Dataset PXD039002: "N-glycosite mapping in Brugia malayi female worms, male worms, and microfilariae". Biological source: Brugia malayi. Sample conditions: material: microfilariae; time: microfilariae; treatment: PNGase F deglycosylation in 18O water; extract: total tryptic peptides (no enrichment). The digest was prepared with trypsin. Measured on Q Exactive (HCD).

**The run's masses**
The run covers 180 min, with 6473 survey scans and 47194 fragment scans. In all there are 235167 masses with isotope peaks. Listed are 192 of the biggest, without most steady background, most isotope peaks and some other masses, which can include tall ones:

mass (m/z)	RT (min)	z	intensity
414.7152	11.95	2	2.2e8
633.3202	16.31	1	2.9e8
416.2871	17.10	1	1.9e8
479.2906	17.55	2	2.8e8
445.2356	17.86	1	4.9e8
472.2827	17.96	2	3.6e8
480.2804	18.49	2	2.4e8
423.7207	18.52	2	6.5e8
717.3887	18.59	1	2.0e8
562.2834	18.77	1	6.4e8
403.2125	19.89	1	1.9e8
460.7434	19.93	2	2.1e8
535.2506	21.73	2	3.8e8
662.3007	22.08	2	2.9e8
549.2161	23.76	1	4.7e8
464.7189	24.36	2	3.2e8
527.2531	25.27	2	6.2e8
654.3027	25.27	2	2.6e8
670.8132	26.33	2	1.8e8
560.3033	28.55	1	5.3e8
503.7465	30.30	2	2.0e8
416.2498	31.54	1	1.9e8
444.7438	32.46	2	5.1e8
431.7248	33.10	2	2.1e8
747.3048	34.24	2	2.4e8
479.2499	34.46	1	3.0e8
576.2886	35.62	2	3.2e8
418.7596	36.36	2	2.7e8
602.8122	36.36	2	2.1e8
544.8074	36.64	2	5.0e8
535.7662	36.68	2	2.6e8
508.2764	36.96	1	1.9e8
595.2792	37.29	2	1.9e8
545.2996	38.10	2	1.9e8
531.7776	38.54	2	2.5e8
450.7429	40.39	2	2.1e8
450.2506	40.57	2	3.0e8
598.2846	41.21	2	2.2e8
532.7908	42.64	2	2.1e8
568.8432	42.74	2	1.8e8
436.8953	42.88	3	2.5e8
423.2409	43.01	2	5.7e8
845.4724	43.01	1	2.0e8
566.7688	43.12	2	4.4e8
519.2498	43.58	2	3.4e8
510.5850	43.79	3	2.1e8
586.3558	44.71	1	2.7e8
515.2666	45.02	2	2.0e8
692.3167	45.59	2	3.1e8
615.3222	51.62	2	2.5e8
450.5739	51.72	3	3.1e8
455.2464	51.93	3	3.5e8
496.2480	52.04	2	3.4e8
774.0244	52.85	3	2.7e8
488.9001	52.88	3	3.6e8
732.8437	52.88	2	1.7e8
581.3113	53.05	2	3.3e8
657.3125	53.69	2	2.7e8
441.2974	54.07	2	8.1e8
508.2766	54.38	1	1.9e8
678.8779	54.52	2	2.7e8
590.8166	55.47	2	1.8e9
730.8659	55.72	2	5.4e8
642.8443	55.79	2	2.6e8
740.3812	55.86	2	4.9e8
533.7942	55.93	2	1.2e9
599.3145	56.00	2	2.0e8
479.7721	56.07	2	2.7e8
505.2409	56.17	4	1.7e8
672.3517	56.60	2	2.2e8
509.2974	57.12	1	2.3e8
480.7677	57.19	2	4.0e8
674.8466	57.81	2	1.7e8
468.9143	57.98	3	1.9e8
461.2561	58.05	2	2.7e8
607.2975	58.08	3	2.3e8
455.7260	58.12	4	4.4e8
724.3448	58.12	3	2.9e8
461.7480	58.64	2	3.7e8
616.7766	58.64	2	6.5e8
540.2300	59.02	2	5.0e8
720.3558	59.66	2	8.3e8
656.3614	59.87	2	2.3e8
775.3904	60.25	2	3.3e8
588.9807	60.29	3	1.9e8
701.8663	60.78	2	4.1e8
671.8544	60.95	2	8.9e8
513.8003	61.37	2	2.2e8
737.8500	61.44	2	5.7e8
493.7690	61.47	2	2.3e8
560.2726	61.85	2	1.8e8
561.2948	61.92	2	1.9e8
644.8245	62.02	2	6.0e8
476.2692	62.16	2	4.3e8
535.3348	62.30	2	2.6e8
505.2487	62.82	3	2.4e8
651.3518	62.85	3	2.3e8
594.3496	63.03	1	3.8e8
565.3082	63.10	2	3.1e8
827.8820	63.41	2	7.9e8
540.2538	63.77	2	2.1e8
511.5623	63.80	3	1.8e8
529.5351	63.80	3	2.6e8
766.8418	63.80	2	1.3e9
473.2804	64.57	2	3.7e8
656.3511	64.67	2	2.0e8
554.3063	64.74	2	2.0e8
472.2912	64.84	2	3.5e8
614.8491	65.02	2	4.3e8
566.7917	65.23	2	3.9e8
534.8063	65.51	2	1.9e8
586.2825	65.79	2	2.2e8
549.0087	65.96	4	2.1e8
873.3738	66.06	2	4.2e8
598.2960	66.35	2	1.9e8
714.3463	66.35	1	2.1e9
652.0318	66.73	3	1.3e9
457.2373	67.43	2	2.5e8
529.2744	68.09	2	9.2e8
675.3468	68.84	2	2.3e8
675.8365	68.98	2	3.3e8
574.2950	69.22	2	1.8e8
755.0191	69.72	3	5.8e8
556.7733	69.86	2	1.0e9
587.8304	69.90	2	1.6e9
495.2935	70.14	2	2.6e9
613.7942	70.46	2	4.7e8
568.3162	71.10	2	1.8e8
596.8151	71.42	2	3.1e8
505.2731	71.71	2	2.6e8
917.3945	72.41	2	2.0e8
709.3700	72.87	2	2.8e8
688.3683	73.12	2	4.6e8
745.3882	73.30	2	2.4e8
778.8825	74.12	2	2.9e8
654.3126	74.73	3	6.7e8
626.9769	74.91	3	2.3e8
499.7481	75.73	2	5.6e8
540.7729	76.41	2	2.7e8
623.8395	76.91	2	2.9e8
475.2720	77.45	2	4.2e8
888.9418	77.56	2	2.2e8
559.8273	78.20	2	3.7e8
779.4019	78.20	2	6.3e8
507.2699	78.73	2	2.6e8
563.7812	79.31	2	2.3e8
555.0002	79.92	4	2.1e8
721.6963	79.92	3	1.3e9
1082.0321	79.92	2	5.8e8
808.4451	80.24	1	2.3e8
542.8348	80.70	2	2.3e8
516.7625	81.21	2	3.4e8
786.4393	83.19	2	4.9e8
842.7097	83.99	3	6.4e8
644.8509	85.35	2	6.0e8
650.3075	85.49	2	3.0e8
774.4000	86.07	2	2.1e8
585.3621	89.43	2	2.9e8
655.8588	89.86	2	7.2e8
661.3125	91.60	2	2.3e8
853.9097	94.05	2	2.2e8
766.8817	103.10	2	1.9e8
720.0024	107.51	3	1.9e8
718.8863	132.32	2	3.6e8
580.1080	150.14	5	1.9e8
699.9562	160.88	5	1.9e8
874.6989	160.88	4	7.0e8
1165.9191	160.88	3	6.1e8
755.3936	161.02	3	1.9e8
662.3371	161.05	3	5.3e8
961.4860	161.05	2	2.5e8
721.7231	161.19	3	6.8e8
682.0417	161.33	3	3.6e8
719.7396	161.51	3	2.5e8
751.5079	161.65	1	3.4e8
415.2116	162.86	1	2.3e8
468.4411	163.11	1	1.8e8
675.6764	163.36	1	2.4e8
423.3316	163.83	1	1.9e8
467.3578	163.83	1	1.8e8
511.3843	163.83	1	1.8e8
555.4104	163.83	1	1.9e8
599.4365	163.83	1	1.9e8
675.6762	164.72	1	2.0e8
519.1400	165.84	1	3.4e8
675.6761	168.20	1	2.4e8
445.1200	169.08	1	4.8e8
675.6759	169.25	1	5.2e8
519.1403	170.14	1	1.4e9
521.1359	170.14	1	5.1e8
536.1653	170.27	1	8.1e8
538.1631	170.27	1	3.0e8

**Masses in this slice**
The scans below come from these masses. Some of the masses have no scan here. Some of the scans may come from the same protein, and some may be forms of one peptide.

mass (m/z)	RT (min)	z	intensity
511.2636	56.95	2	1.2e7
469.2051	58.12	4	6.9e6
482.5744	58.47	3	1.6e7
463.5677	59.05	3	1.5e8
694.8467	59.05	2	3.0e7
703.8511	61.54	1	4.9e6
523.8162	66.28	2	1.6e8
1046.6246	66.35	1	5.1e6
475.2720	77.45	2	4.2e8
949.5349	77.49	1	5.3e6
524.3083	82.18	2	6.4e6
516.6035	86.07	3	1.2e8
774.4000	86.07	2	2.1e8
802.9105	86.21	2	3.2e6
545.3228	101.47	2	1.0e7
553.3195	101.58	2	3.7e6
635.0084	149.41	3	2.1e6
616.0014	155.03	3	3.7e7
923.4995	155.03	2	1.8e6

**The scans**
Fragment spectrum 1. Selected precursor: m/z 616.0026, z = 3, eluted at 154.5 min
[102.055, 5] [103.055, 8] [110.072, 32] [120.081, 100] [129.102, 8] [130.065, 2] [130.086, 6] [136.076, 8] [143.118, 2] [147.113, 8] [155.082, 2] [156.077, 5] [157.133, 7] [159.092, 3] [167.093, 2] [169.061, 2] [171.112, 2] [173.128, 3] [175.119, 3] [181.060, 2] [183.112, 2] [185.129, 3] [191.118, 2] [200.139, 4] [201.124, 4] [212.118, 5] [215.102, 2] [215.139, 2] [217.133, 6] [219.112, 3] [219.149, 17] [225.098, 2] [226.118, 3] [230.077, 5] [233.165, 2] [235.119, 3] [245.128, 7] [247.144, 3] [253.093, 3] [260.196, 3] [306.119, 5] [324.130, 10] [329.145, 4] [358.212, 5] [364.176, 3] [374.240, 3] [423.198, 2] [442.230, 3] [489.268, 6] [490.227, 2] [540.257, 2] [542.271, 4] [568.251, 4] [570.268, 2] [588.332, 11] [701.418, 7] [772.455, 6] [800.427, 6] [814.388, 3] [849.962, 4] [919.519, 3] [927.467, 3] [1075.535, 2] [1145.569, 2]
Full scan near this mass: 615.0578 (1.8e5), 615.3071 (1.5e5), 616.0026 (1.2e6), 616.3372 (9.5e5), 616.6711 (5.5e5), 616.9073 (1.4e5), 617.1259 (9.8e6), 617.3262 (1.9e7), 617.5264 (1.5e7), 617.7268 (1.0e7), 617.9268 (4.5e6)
Peak labels: y(1) = 147.11, y(2) = 260.20, y(3) = 374.24, y(4) = 489.27, y(5) = 588.33, y(6) = 701.42, y(7) = 772.46, y(8) = 919.52, y(14)++ = 800.43, y(15)++ = 849.96, b(2) = 247.14, b(5) = 570.27, b(7) = 814.39, b(8) = 927.47, b(10) = 1145.57, y(1)-H2O = 129.10, y(1)-NH3 = 130.09, a(2) = 219.15, a(5) = 542.27, int VA-CO = 143.12, int AI-CO = 157.13, int VA = 171.11, int AI = 185.13, int FA-CO = 191.12, int VD = 215.10, int PF-CO = 217.13, int FA = 219.11, int DH-CO = 225.10, int DN = 230.08, int HP = 235.12, int PF = 245.13, int DH = 253.09, int ADH = 324.13, int VDN = 329.15, int PFL = 358.21, int VADH = 423.20, int IVDN = 442.23, Imm-H = 110.07, Imm-F = 120.08
Best match: FVADHPFLFAIVDNLK
Conf.: almost certain, 99%
Competing matches: none found
From: Bm1988, isoform b (bma-srp-2.5, A0A0J9XMW6)

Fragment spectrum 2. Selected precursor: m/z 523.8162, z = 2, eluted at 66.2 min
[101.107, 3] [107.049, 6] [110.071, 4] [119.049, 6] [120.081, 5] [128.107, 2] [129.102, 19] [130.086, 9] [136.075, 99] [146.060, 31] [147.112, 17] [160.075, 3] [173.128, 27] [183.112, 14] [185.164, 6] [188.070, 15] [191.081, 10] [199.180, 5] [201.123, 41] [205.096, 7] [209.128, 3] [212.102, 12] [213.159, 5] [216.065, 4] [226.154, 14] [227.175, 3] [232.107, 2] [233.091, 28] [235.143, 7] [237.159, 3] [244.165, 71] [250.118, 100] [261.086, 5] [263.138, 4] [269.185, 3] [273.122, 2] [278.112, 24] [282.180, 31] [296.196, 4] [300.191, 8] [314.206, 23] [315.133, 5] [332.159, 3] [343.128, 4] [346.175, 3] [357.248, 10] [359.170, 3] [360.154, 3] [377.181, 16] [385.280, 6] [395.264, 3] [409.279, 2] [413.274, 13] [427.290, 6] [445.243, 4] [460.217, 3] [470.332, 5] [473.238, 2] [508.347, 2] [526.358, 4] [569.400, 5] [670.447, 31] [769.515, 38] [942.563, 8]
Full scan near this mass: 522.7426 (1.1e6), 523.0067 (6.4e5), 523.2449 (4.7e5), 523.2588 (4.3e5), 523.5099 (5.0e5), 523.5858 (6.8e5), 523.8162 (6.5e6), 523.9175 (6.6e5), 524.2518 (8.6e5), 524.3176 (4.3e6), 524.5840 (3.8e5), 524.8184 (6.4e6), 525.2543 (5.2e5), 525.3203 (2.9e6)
Peak labels: y(1) = 147.11, y(2) = 244.17, y(3) = 357.25, y(4) = 470.33, y(5) = 569.40, y(6) = 670.45, y(7) = 769.52, b(2) = 278.11, b(3) = 377.18, y(1)-H2O = 129.10, y(1)-NH3 = 130.09, y(2)-H2O = 226.15, b(2)-NH3 = 261.09, b(3)-H2O = 359.17, b(3)-NH3 = 360.15, b(4)-H2O = 460.22, a(2) = 250.12, int VT-CO = 173.13, int VT-H2O = 183.11, int VI-CO = 185.16, int II-CO = 199.18, int VT = 201.12, int VI = 213.16, int II = 227.18, int YV-CO = 235.14, int YV = 263.14, int VTV-H2O = 282.18, int TVI-H2O = 296.20, int VTV = 300.19, int TVI = 314.21, int VTVI = 413.27, int TVII = 427.29, Imm-K = 101.11, Imm-Y = 136.08
Best match: NYVTVIIPK
Conf.: almost certain, 99%
Competing matches: none found
From: Bm1988, isoform b (bma-srp-2.5, A0A0J9XMW6)

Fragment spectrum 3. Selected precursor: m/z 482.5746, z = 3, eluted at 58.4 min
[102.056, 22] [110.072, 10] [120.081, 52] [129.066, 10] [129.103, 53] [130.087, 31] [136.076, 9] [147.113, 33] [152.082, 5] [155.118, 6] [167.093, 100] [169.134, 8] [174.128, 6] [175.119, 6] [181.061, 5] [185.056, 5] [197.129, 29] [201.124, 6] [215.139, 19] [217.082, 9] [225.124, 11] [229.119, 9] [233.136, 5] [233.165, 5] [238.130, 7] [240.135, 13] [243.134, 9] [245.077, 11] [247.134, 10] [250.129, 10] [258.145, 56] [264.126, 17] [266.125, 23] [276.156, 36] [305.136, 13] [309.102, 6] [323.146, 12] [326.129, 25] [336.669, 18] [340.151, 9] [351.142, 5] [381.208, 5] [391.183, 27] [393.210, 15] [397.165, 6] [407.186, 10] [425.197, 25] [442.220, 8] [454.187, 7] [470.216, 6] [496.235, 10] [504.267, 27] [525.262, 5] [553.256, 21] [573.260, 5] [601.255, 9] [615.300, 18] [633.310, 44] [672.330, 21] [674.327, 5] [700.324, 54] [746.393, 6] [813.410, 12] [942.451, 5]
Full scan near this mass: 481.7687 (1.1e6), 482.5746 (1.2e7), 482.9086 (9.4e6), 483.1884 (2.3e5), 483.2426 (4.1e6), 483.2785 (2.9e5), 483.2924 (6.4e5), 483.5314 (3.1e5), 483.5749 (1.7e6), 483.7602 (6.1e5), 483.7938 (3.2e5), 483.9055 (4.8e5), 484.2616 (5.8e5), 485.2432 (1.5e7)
Peak labels: y(1) = 147.11, y(2) = 276.16, y(3) = 391.18, y(4) = 504.27, y(5) = 633.31, y(6) = 746.39, b(3) = 425.20, b(4) = 496.24, b(5) = 553.26, b(6) = 700.32, b(7) = 813.41, b(8) = 942.45, y(1)-H2O = 129.10, y(1)-NH3 = 130.09, y(2)-H2O = 258.15, y(5)-H2O = 615.30, b(3)-H2O = 407.19, a(5) = 525.26, a(6) = 672.33, int AG = 129.07, int ID-CO = 201.12, int IE-CO = 215.14, int DE-CO = 217.08, int IE-H2O = 225.12, int ID = 229.12, int H[+57.0215]A-CO = 238.13, int IE = 243.13, int DE = 245.08, int H[+57.0215]A = 266.13, int H[+57.0215]AG = 323.15, int MH[+57.0215] = 326.13, int MH[+57.0215]A = 397.17, int MH[+57.0215]AG = 454.19, int H[+57.0215]AGF = 470.22, Imm-E = 102.06, Imm-H = 110.07, Imm-F = 120.08
Best match: VMH[+57.0215]AGFIEIDEK
Conf.: about even, 50%
Competing matches: [+57.0215]-VMHAGFIEIDEK - less likely, 25%; other - less likely, 25%
Same sequence; the site is what is uncertain.
From: Bm1988, isoform b (bma-srp-2.5, A0A0J9XMW6), if the peptide is right

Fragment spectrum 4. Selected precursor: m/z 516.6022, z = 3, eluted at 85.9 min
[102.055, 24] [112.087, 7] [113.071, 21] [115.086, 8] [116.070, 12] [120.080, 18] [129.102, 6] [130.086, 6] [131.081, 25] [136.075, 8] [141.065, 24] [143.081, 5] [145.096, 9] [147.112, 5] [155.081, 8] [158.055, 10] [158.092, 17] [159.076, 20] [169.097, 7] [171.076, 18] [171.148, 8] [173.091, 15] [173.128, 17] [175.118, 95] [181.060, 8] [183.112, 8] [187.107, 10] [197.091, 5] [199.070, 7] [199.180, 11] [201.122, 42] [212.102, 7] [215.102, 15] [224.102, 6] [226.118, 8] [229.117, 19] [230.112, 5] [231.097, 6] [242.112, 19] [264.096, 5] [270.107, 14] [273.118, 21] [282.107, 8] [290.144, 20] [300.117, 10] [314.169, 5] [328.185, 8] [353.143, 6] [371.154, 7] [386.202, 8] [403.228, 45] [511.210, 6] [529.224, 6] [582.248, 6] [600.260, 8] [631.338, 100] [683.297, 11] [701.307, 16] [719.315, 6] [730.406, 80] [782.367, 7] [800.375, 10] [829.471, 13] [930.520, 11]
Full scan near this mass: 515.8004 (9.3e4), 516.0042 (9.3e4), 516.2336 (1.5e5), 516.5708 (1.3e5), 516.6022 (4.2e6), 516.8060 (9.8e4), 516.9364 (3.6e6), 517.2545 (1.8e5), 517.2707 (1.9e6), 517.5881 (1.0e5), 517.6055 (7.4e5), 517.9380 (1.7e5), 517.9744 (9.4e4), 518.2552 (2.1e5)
Peak labels: y(1) = 175.12, y(2) = 290.14, y(3) = 403.23, y(5) = 631.34, y(6) = 730.41, y(7) = 829.47, y(8) = 930.52, b(2) = 159.08, b(8) = 719.32, y(1)-NH3 = 158.09, y(2)-NH3 = 273.12, y(3)-NH3 = 386.20, b(2)-H2O = 141.07, b(3)-H2O = 270.11, b(6)-H2O = 529.22, b(7)-H2O = 600.26, b(8)-H2O = 701.31, b(9)-H2O = 800.38, a(2) = 131.08, int AA-CO = 115.09, int AA = 143.08, int TA-CO = 145.10, int TA-H2O = 155.08, int TA = 173.09, int TV-CO = 173.13, int TV-H2O = 183.11, int VD-CO = 187.11, int TV = 201.12, int VD = 215.10, int DL = 229.12, int TE = 231.10, int VVD = 314.17, int VDL = 328.19, Imm-E = 102.06, Imm-R-NH3 = 112.09
Best match: GTESTAATVVDLIDR
Conf.: almost certain, 99%
Competing matches: none found
From: Bm1988, isoform b (bma-srp-2.5, A0A0J9XMW6)

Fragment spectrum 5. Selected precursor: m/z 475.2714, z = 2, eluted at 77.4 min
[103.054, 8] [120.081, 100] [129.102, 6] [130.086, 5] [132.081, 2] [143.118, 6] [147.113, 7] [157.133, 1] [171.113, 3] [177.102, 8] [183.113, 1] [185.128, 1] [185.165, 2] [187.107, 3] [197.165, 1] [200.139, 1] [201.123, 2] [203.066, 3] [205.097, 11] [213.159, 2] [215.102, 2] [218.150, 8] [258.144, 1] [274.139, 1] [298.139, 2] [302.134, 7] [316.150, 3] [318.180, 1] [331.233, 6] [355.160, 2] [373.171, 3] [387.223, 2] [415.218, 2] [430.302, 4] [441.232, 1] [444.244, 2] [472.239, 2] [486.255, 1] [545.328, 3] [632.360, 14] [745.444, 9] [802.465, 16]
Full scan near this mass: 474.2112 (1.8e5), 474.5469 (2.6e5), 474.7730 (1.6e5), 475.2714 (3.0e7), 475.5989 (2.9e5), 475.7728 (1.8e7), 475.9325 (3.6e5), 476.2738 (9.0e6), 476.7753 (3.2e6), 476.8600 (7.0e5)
Peak labels: y(1) = 147.11, y(2) = 218.15, y(3) = 331.23, y(4) = 430.30, y(5) = 545.33, y(6) = 632.36, y(7) = 745.44, y(8) = 802.47, b(2) = 205.10, b(3) = 318.18, y(1)-H2O = 129.10, y(1)-NH3 = 130.09, y(2)-H2O = 200.14, y(2)-NH3 = 201.12, a(2) = 177.10, int GL-CO = 143.12, int LA-CO = 157.13, int GL = 171.11, int LA = 185.13, int VL-CO = 185.17, int DV-CO = 187.11, int SD = 203.07, int VL = 213.16, int DV = 215.10, int GLS = 258.14, int LSD-H2O = 298.14, int SDV = 302.13, int LSD = 316.15, int GLSD = 373.17, int LSDV = 415.22, Imm-F = 120.08
Best match: FGLSDVLAK
Conf.: almost certain, 99%
Competing matches: none found
From: Bm1988, isoform b (bma-srp-2.5, A0A0J9XMW6)

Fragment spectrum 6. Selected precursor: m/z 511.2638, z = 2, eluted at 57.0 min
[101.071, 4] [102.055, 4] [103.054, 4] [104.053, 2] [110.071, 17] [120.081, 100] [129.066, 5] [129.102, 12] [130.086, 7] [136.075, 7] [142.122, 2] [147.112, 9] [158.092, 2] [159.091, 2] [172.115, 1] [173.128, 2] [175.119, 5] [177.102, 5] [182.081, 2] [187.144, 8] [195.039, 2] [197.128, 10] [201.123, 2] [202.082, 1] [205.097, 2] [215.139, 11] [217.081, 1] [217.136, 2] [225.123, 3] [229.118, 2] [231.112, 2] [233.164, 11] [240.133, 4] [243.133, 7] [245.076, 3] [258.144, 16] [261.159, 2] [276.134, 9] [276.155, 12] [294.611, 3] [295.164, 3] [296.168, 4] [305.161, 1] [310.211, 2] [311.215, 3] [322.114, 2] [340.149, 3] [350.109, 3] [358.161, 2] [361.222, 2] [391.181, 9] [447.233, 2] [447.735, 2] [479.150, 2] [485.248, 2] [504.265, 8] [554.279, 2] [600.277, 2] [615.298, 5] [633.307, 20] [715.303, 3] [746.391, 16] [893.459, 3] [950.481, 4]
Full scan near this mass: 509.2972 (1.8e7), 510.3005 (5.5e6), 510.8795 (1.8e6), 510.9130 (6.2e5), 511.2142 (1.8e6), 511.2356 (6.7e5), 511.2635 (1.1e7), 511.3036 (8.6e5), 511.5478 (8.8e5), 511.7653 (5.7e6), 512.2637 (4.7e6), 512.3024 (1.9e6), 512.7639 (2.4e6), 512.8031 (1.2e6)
Peak labels: y(1) = 147.11, y(2) = 276.16, y(3) = 391.18, y(4) = 504.27, y(5) = 633.31, y(6) = 746.39, y(7) = 893.46, y(7)++ = 447.23, y(8) = 950.48, b(2) = 129.07, b(3) = 276.13, y(1)-H2O = 129.10, y(1)-NH3 = 130.09, y(2)-H2O = 258.14, y(5)-H2O = 615.30, a(2) = 101.07, int GF-CO = 177.10, int ID-CO = 201.12, int GF = 205.10, int IE-CO = 215.14, int DE-CO = 217.08, int IE-H2O = 225.12, int ID = 229.12, int FI-CO = 233.16, int IE = 243.13, int DE = 245.08, int FI = 261.16, int EID-H2O = 340.15, int EID = 358.16, Imm-E = 102.06, Imm-F = 120.08
Best match: AGFIEIDEK
Conf.: almost certain, 99%
Competing matches: none found
From: Bm1988, isoform b (bma-srp-2.5, A0A0J9XMW6)

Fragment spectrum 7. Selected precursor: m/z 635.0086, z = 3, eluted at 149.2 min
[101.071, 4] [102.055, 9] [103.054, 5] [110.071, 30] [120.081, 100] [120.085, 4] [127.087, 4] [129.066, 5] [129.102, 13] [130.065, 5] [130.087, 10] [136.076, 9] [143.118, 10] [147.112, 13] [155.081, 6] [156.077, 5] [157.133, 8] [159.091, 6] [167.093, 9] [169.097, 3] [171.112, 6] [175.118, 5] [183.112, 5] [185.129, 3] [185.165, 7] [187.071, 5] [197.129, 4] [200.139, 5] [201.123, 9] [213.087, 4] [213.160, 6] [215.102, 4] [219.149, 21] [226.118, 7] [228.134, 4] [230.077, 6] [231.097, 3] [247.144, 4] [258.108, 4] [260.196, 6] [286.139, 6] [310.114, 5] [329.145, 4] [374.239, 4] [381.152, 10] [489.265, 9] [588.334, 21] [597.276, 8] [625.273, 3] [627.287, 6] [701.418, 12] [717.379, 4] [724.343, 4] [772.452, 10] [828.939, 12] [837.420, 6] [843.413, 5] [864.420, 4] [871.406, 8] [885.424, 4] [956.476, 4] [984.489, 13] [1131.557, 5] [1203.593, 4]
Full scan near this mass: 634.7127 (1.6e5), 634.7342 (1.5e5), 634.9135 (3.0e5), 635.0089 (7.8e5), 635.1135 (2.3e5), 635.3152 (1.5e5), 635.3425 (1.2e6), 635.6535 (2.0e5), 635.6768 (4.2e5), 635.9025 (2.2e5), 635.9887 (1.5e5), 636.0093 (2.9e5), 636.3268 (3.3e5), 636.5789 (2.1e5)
Compared with scan 1, this peptide measures about 57.02 Da heavier. The peaks in common include scan 1's b(2), y(1), y(2), y(3), y(4), y(5), y(6) and y(7). Shifted by that mass, divided by the ion's charge: that scan's b(5) to 627.29, b(7) to 871.41, b(8) to 984.49, y(14)++ to 828.94.
Peak labels: y(1) = 147.11, y(2) = 260.20, y(3) = 374.24, y(4) = 489.27, y(5) = 588.33, y(6) = 701.42, y(7) = 772.45, y(14)++ = 828.94, b(2) = 247.14, b(5) = 627.29, b(6) = 724.34, b(7) = 871.41, b(8) = 984.49, b(9) = 1131.56, y(1)-H2O = 129.10, y(1)-NH3 = 130.09, a(2) = 219.15, a(7) = 843.41, int VA-CO = 143.12, int AI-CO = 157.13, int VA = 171.11, int AI = 185.13, int IV-CO = 185.17, int AD = 187.07, int NL-CO = 200.14, int IV = 213.16, int VD = 215.10, int NL = 228.13, int DN = 230.08, int VAD = 286.14, int DH[+57.0215] = 310.11, int VDN = 329.15, int ADH[+57.0215] = 381.15, Imm-H = 110.07, Imm-F = 120.08
Best match: FVADH[+57.0215]PFLFAIVDNLK
Conf.: more likely than not, 70%
Competing matches: other - less likely, 30%
From: Bm1988, isoform b (bma-srp-2.5, A0A0J9XMW6), if the peptide is right

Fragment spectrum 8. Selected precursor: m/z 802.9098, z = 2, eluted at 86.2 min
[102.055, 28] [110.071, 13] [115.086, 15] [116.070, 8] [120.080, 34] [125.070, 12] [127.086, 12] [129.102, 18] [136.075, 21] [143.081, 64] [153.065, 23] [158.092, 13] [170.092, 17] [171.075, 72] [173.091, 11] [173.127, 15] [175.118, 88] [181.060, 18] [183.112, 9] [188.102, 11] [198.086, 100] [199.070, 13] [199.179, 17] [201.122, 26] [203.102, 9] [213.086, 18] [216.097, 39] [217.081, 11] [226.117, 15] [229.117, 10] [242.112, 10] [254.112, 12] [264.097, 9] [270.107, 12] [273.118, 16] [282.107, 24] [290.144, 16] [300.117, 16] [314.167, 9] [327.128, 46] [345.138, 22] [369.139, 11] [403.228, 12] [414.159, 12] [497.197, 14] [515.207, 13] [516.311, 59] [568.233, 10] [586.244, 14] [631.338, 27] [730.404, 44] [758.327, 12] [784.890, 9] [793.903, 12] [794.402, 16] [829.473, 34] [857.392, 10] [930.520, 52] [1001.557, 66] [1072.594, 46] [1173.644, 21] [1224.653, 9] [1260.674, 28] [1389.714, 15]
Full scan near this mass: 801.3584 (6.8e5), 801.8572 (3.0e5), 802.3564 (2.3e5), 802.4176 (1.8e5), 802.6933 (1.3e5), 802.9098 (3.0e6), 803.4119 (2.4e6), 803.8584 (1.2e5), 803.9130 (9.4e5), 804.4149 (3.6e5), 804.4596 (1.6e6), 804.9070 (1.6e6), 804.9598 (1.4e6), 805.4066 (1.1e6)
Against scan 4, the neutral mass is about 57.02 Da heavier. Shared peaks include scan 4's y(1), y(2), y(3), y(5), y(6), y(7) and y(8). Shifted by that mass: that scan's b(2) to 216.10.
Peak labels: y(1) = 175.12, y(2) = 290.14, y(3) = 403.23, y(4) = 516.31, y(5) = 631.34, y(6) = 730.40, y(7) = 829.47, y(8) = 930.52, y(9) = 1001.56, y(10) = 1072.59, y(11) = 1173.64, y(12) = 1260.67, y(13) = 1389.71, b(2) = 216.10, b(3) = 345.14, y(1)-NH3 = 158.09, y(2)-NH3 = 273.12, b(2)-H2O = 198.09, b(3)-H2O = 327.13, b(4)-H2O = 414.16, b(5)-H2O = 515.21, b(6)-H2O = 586.24, b(8)-H2O = 758.33, b(9)-H2O = 857.39, a(2) = 188.10, prec-H2O++ = 793.90, int AA-CO = 115.09, int AA = 143.08, int TA = 173.09, int TV-CO = 173.13, int TV-H2O = 183.11, int ES-H2O = 199.07, int TV = 201.12, int ES = 217.08, int DL = 229.12, int VVD = 314.17, Imm-E = 102.06, prec-H2O++ iso1 = 794.40
Best match: [+57.0215]-GTESTAATVVDLIDR
Conf.: more likely than not, 65%
Competing matches: other - less likely, 35%
From: Bm1988, isoform b (bma-srp-2.5, A0A0J9XMW6), if the peptide is right

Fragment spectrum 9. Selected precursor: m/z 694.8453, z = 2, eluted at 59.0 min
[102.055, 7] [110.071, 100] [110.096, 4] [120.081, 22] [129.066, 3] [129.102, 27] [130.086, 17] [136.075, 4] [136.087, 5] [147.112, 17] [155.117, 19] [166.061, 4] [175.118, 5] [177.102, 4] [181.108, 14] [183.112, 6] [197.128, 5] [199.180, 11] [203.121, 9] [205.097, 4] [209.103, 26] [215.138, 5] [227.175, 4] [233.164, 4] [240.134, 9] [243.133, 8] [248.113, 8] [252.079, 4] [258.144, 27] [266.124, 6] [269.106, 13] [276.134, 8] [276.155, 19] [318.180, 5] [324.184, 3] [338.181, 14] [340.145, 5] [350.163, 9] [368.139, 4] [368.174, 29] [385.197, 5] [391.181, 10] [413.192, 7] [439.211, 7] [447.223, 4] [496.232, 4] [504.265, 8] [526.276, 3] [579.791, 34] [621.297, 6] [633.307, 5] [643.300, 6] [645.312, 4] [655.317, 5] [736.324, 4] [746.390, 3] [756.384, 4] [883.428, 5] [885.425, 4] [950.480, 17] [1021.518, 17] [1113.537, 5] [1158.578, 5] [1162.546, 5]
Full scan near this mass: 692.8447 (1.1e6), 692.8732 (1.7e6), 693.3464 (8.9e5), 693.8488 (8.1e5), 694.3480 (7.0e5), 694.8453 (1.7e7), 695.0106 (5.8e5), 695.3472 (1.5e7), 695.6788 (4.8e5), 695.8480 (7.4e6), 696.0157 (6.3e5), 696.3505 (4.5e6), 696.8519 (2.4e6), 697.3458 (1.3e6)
Compared with scan 6, the neutral mass is about 367.16 Da heavier. Recurring here: that scan's y(1), y(2), y(3), y(4), y(5), y(6) and y(8). Moved by the same mass: scan 6's b(2) to 496.23 (b(5) here), b(3) to 643.30 (b(6) here).
Peak labels: y(1) = 147.11, y(2) = 276.16, y(3) = 391.18, y(4) = 504.27, y(5) = 633.31, y(6) = 746.39, y(8) = 950.48, y(9) = 1021.52, y(10) = 1158.58, y(10)++ = 579.79, y(11)++ = 645.31, b(3) = 368.17, b(4) = 439.21, b(5) = 496.23, b(6) = 643.30, b(7) = 756.38, b(8) = 885.43, b(10) = 1113.54, y(1)-H2O = 129.10, y(1)-NH3 = 130.09, y(2)-H2O = 258.14, b(3)-H2O = 350.16, a(2) = 203.12, int AG = 129.07, int GF-CO = 177.10, int HA-CO = 181.11, int GF = 205.10, int HA = 209.10, int IE-CO = 215.14, int IE = 243.13, int HAG = 266.12, int MH = 269.11, int AGF = 276.13, int GFI = 318.18, int MHA = 340.15, int HAGF = 413.19, int GFIE = 447.22, Imm-E = 102.06, Imm-H = 110.07, Imm-F = 120.08
Best match: VMHAGFIEIDEK
Conf.: almost certain, 99%
Competing matches: none found
From: Bm1988, isoform b (bma-srp-2.5, A0A0J9XMW6)

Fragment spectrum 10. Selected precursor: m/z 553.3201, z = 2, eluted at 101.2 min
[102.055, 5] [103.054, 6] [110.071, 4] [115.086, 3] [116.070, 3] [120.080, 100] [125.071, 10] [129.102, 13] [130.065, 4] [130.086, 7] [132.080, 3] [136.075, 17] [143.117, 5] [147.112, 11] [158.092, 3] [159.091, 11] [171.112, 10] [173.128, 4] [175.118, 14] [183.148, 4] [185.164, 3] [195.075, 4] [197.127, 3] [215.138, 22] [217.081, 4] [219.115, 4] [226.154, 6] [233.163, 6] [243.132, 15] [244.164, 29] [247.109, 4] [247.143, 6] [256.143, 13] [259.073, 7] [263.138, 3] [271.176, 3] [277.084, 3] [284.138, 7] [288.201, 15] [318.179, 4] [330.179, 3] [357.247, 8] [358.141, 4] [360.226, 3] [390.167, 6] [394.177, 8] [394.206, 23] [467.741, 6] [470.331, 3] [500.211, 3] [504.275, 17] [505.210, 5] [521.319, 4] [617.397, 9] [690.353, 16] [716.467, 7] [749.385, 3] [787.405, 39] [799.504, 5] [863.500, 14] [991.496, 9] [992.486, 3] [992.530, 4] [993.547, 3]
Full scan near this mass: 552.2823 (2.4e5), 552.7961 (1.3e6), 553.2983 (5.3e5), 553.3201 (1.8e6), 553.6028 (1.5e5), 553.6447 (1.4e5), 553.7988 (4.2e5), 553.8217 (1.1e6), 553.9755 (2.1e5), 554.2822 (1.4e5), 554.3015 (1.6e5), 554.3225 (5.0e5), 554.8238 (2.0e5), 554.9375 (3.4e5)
Peak labels: y(1) = 147.11, y(2) = 244.16, y(3) = 357.25, y(4) = 470.33, y(5) = 617.40, y(6) = 716.47, y(7) = 863.50, b(2) = 243.13, b(3) = 390.17, b(6) = 749.39, y(1)-H2O = 129.10, y(1)-NH3 = 130.09, y(2)-H2O = 226.15, y(7)-CH4SO = 799.50, a(2) = 215.14, prec-CH4SO++ = 521.32, int VFI = 360.23, int M[+15.9949]VF = 394.18, Imm-E = 102.06, Imm-F = 120.08
Best match: IEM[+15.9949]VFILPK
Conf.: almost certain, 99%
Competing matches: none found
From: Bm1988, isoform b (bma-srp-2.5, A0A0J9XMW6)

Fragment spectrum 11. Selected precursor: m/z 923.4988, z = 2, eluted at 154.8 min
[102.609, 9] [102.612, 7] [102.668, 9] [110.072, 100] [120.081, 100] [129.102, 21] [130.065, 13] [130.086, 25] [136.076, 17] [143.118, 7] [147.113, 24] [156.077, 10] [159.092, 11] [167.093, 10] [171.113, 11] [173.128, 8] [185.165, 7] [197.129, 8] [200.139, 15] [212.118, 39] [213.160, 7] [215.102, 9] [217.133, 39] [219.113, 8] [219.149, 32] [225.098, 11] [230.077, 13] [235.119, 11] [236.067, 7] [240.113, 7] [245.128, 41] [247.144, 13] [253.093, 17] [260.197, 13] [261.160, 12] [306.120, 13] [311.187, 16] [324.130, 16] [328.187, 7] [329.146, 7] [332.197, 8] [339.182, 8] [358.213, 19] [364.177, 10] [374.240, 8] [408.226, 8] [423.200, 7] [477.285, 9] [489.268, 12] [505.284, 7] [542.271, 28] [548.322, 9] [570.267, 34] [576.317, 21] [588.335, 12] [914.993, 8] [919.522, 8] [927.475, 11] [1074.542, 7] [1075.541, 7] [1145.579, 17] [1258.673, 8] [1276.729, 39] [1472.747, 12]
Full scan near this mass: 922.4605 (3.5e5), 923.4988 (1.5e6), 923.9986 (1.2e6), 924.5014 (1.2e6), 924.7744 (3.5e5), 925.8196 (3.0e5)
Same neutral mass as scan 1, in a different charge state and at about the same time. Recurring here: scan 1's b(8), b(10), y(1), y(2), y(3), y(4), y(5) and y(8).
Peak labels: y(1) = 147.11, y(2) = 260.20, y(3) = 374.24, y(4) = 489.27, y(5) = 588.34, y(8) = 919.52, y(11) = 1276.73, b(2) = 247.14, b(5) = 570.27, b(8) = 927.48, b(9) = 1074.54, b(10) = 1145.58, b(11) = 1258.67, b(13) = 1472.75, y(1)-H2O = 129.10, y(1)-NH3 = 130.09, a(2) = 219.15, a(5) = 542.27, prec-NH3++ = 914.99, int VA-CO = 143.12, int VA = 171.11, int IV-CO = 185.17, int IV = 213.16, int VD = 215.10, int PF-CO = 217.13, int FA = 219.11, int DH-CO = 225.10, int DN = 230.08, int HP = 235.12, int PF = 245.13, int DH = 253.09, int FL = 261.16, int ADH = 324.13, int IVD = 328.19, int VDN = 329.15, int LFA = 332.20, int PFL = 358.21, int FLF = 408.23, int VADH = 423.20, int PFLF = 505.28, int PFLFA = 576.32, Imm-H = 110.07, Imm-F = 120.08, b(9) iso1 = 1075.54
Best match: FVADHPFLFAIVDNLK
Conf.: almost certain, 99%
Competing matches: none found
From: Bm1988, isoform b (bma-srp-2.5, A0A0J9XMW6)

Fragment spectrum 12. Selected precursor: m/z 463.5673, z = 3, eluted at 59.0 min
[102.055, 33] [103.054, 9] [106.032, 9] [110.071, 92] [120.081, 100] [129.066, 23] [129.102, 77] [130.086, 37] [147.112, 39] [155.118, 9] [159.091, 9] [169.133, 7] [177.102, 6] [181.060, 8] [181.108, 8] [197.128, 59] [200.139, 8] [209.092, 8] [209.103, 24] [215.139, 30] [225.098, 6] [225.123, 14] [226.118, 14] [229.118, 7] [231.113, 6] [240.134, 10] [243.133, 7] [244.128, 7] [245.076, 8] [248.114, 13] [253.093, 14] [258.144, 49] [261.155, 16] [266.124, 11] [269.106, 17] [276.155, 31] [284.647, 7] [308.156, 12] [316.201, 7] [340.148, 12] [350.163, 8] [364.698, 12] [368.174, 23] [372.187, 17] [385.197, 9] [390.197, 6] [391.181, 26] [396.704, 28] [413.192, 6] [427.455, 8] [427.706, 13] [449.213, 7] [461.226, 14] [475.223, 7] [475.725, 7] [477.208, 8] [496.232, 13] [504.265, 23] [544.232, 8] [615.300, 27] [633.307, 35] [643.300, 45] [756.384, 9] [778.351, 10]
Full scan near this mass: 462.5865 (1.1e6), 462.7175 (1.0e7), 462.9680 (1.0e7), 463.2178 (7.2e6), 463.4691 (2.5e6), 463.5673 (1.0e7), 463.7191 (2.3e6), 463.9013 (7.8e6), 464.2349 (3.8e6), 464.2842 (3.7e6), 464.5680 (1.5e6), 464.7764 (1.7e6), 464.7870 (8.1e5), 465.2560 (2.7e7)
The same neutral mass as scan 9, at another charge and at about the same time. Shared peaks include scan 9's b(5), b(6), b(7), y(1), y(2), y(3), y(4) and y(5).
Peak labels: y(1) = 147.11, y(2) = 276.16, y(3) = 391.18, y(4) = 504.27, y(5) = 633.31, b(2) = 231.11, b(3) = 368.17, b(5) = 496.23, b(6) = 643.30, b(7) = 756.38, y(1)-H2O = 129.10, y(1)-NH3 = 130.09, y(2)-H2O = 258.14, y(5)-H2O = 615.30, b(3)-H2O = 350.16, int AG = 129.07, int HA-CO = 181.11, int HA = 209.10, int IE-CO = 215.14, int IE-H2O = 225.12, int ID = 229.12, int IE = 243.13, int DE = 245.08, int HAG = 266.12, int MH = 269.11, int HAGF = 413.19, Imm-E = 102.06, Imm-H = 110.07, Imm-F = 120.08
Best match: VMHAGFIEIDEK
Conf.: almost certain, 99%
Competing matches: none found
From: Bm1988, isoform b (bma-srp-2.5, A0A0J9XMW6)

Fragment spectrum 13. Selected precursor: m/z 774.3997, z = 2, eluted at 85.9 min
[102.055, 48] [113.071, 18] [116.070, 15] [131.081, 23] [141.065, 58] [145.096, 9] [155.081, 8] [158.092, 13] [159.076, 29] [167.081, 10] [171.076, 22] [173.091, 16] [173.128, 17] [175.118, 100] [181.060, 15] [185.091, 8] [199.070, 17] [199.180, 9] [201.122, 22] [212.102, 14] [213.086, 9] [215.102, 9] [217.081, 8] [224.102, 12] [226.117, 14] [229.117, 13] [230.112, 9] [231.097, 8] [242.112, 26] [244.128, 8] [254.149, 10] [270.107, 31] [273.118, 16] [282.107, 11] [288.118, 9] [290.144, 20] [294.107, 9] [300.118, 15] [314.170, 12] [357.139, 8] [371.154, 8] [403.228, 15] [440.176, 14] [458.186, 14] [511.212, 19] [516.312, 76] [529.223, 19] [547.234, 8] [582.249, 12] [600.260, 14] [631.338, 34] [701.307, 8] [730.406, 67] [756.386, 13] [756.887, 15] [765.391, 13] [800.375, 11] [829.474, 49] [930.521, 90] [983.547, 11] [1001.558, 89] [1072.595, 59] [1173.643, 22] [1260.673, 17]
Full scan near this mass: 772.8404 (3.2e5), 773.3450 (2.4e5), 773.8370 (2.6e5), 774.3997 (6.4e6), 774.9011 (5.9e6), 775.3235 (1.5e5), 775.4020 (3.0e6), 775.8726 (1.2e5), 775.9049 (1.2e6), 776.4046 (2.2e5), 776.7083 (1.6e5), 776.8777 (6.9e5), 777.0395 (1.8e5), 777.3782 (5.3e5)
The same neutral mass as scan 4, in a different charge state and at about the same time. Recurring here: scan 4's b(2), y(1), y(2), y(3), y(5), y(6), y(7) and y(8).
Peak labels: y(1) = 175.12, y(2) = 290.14, y(3) = 403.23, y(4) = 516.31, y(5) = 631.34, y(6) = 730.41, y(7) = 829.47, y(8) = 930.52, y(9) = 1001.56, y(10) = 1072.60, y(11) = 1173.64, y(12) = 1260.67, b(2) = 159.08, b(3) = 288.12, b(6) = 547.23, y(1)-NH3 = 158.09, y(2)-NH3 = 273.12, y(9)-H2O = 983.55, b(2)-H2O = 141.07, b(3)-H2O = 270.11, b(4)-H2O = 357.14, b(5)-H2O = 458.19, b(6)-H2O = 529.22, b(7)-H2O = 600.26, b(8)-H2O = 701.31, b(9)-H2O = 800.38, a(2) = 131.08, prec-H2O++ = 765.39, int TA-CO = 145.10, int TA-H2O = 155.08, int TA = 173.09, int TV-CO = 173.13, int ES-H2O = 199.07, int TV = 201.12, int TE-H2O = 213.09, int VD = 215.10, int ES = 217.08, int TAA-H2O = 226.12, int DL = 229.12, int TE = 231.10, int TAA = 244.13, int VVD = 314.17, Imm-E = 102.06
Best match: GTESTAATVVDLIDR
Conf.: almost certain, 99%
Competing matches: none found
From: Bm1988, isoform b (bma-srp-2.5, A0A0J9XMW6)

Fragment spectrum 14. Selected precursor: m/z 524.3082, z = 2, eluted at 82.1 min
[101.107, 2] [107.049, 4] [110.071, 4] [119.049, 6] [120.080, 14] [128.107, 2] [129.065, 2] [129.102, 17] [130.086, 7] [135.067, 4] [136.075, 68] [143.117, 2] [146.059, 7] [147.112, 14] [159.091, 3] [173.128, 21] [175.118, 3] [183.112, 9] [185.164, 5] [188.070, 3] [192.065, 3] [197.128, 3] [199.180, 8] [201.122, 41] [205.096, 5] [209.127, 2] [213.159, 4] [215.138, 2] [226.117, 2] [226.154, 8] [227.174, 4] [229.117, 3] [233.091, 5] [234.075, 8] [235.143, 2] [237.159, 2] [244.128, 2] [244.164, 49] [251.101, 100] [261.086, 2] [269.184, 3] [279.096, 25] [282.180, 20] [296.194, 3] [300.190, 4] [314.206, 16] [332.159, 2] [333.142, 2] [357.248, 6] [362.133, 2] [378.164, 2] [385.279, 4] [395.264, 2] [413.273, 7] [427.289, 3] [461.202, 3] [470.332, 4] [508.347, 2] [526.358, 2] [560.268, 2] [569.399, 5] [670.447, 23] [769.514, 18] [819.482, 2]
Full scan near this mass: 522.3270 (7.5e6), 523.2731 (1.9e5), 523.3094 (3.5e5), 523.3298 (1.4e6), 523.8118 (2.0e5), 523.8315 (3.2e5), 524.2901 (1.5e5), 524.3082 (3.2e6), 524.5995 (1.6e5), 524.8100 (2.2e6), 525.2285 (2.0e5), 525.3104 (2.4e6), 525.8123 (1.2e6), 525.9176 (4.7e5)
Against scan 2, this peptide measures about 0.98 Da heavier. The peaks in common include that scan's y(1), y(2), y(3), y(4), y(5), y(6) and y(7). Moved by the same mass: scan 2's b(2) to 279.10, b(3) to 378.16.
Peak labels: y(1) = 147.11, y(2) = 244.16, y(3) = 357.25, y(4) = 470.33, y(5) = 569.40, y(6) = 670.45, y(7) = 769.51, b(2) = 279.10, b(3) = 378.16, y(1)-H2O = 129.10, y(1)-NH3 = 130.09, y(2)-H2O = 226.15, b(2)-H2O = 261.09, b(4)-H2O = 461.20, b(5)-H2O = 560.27, a(2) = 251.10, int VT-CO = 173.13, int VT-H2O = 183.11, int VI-CO = 185.16, int II-CO = 199.18, int VT = 201.12, int VI = 213.16, int II = 227.17, int VTV-H2O = 282.18, int TVI-H2O = 296.19, int VTV = 300.19, int TVI = 314.21, int VTVI = 413.27, int TVII = 427.29, Imm-K = 101.11, Imm-Y = 136.08
Best match: N[+0.9840]YVTVIIPK
Conf.: almost certain, 99%
Competing matches: none found
From: Bm1988, isoform b (bma-srp-2.5, A0A0J9XMW6)

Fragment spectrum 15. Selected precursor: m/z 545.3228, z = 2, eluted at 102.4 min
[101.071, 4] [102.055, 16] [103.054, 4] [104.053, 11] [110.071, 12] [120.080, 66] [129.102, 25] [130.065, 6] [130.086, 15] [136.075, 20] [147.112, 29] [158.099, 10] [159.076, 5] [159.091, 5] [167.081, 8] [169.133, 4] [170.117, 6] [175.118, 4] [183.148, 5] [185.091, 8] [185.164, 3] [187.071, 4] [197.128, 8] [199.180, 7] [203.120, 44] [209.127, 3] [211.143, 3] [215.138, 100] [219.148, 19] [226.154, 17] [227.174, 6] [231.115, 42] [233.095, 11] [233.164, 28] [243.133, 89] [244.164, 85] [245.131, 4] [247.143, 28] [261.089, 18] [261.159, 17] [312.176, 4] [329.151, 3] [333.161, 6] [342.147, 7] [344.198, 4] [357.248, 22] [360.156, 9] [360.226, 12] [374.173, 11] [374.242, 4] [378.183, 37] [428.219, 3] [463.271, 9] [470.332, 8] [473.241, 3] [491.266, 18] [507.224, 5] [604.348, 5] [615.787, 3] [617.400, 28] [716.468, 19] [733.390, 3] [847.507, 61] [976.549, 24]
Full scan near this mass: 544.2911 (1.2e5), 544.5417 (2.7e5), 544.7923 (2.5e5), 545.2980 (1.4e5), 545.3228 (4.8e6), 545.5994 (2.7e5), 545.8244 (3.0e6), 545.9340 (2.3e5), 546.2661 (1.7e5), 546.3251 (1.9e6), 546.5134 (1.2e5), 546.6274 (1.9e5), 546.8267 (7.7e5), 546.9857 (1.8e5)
Compared with scan 10, this peptide measures about 15.99 Da lighter. Shared peaks include that scan's b(2), y(1), y(2), y(3), y(4), y(5) and y(6). Moved by the same mass: that scan's b(3) to 374.17, b(6) to 733.39, y(7) to 847.51.
Peak labels: y(1) = 147.11, y(2) = 244.16, y(3) = 357.25, y(4) = 470.33, y(5) = 617.40, y(6) = 716.47, y(7) = 847.51, y(8) = 976.55, b(2) = 243.13, b(3) = 374.17, b(4) = 473.24, b(6) = 733.39, y(1)-H2O = 129.10, y(1)-NH3 = 130.09, y(2)-H2O = 226.15, a(2) = 215.14, int LP-CO = 183.15, int IL-CO = 199.18, int MV-CO = 203.12, int LP = 211.14, int VF-CO = 219.15, int IL = 227.17, int MV = 231.12, int EM-CO = 233.10, int FI-CO = 233.16, int VF = 247.14, int EM = 261.09, int FI = 261.16, int EMV-H2O = 342.15, int EMV = 360.16, int VFI = 360.23, int FIL = 374.24, int MVF = 378.18, int MVFI = 491.27, int EMVF = 507.22, Imm-E = 102.06, Imm-M = 104.05, Imm-F = 120.08
Best match: IEMVFILPK
Conf.: almost certain, 99%
Competing matches: none found
From: Bm1988, isoform b (bma-srp-2.5, A0A0J9XMW6)

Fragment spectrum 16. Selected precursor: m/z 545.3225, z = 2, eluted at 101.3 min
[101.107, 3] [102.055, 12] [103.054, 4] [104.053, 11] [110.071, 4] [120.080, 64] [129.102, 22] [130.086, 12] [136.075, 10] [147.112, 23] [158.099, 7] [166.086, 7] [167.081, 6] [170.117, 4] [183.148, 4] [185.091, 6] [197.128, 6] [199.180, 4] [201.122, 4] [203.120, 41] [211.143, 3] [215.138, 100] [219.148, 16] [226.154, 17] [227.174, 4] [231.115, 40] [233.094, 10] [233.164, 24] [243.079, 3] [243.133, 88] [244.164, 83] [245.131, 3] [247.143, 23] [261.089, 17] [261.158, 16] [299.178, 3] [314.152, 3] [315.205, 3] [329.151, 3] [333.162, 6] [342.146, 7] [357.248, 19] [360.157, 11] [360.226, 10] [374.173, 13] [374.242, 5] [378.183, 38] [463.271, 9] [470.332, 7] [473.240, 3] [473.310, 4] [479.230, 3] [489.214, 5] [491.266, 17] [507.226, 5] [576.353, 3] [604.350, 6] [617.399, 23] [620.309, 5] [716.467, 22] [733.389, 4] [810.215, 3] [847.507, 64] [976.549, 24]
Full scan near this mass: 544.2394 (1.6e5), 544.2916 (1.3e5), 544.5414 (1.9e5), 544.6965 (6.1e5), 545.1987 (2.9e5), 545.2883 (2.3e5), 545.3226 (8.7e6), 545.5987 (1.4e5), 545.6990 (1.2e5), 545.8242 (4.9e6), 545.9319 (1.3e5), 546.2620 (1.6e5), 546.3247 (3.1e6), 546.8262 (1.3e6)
The same precursor as scan 15. Recurring here: scan 15's y(1), y(2), y(3), y(4), y(5), y(6), y(7) and y(8).
Peak labels: y(1) = 147.11, y(2) = 244.16, y(3) = 357.25, y(4) = 470.33, y(5) = 617.40, y(6) = 716.47, y(7) = 847.51, y(8) = 976.55, b(2) = 243.13, b(3) = 374.17, b(4) = 473.24, b(5) = 620.31, b(6) = 733.39, y(1)-H2O = 129.10, y(1)-NH3 = 130.09, y(2)-H2O = 226.15, a(2) = 215.14, int LP-CO = 183.15, int IL-CO = 199.18, int MV-CO = 203.12, int LP = 211.14, int VF-CO = 219.15, int IL = 227.17, int MV = 231.12, int EM-CO = 233.09, int FI-CO = 233.16, int EM-H2O = 243.08, int VF = 247.14, int EM = 261.09, int FI = 261.16, int EMV-H2O = 342.15, int EMV = 360.16, int VFI = 360.23, int FIL = 374.24, int MVF = 378.18, int VFIL = 473.31, int MVFI = 491.27, int EMVF = 507.23, Imm-K = 101.11, Imm-E = 102.06, Imm-M = 104.05, Imm-F = 120.08
Best match: IEMVFILPK
Conf.: almost certain, 99%
Competing matches: none found
From: Bm1988, isoform b (bma-srp-2.5, A0A0J9XMW6)

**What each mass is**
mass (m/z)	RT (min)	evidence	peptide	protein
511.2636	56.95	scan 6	AGFIEIDEK	bma-srp-2.5
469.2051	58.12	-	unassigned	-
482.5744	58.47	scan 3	VMH[+57.0215]AGFIEIDEK (only a guess)	bma-srp-2.5, if the peptide is right
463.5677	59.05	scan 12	VMHAGFIEIDEK	bma-srp-2.5
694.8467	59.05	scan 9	VMHAGFIEIDEK	bma-srp-2.5
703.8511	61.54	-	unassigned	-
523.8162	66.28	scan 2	NYVTVIIPK	bma-srp-2.5
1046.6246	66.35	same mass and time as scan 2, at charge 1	NYVTVIIPK	bma-srp-2.5
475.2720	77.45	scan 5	FGLSDVLAK	bma-srp-2.5
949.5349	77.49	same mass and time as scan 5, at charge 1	FGLSDVLAK	bma-srp-2.5
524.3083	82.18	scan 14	N[+0.9840]YVTVIIPK	bma-srp-2.5
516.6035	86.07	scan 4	GTESTAATVVDLIDR	bma-srp-2.5
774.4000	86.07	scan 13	GTESTAATVVDLIDR	bma-srp-2.5
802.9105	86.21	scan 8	[+57.0215]-GTESTAATVVDLIDR (uncertain)	bma-srp-2.5, if the peptide is right
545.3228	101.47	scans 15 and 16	IEMVFILPK	bma-srp-2.5
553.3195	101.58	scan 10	IEM[+15.9949]VFILPK	bma-srp-2.5
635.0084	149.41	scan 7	FVADH[+57.0215]PFLFAIVDNLK (uncertain)	bma-srp-2.5, if the peptide is right
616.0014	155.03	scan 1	FVADHPFLFAIVDNLK	bma-srp-2.5
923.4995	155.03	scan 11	FVADHPFLFAIVDNLK	bma-srp-2.5

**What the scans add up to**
- Scans 1, 2, 4, 5, 6, 9, 10, 11, 12, 13, 14, 15 and 16: 7 peptides of Bm1988, isoform b (bma-srp-2.5, A0A0J9XMW6). These scans cover residues 246-254, 257-265, 281-289, 332-358 and 365-380 of its 390 residues. Scans 3, 7 and 8 may belong here too.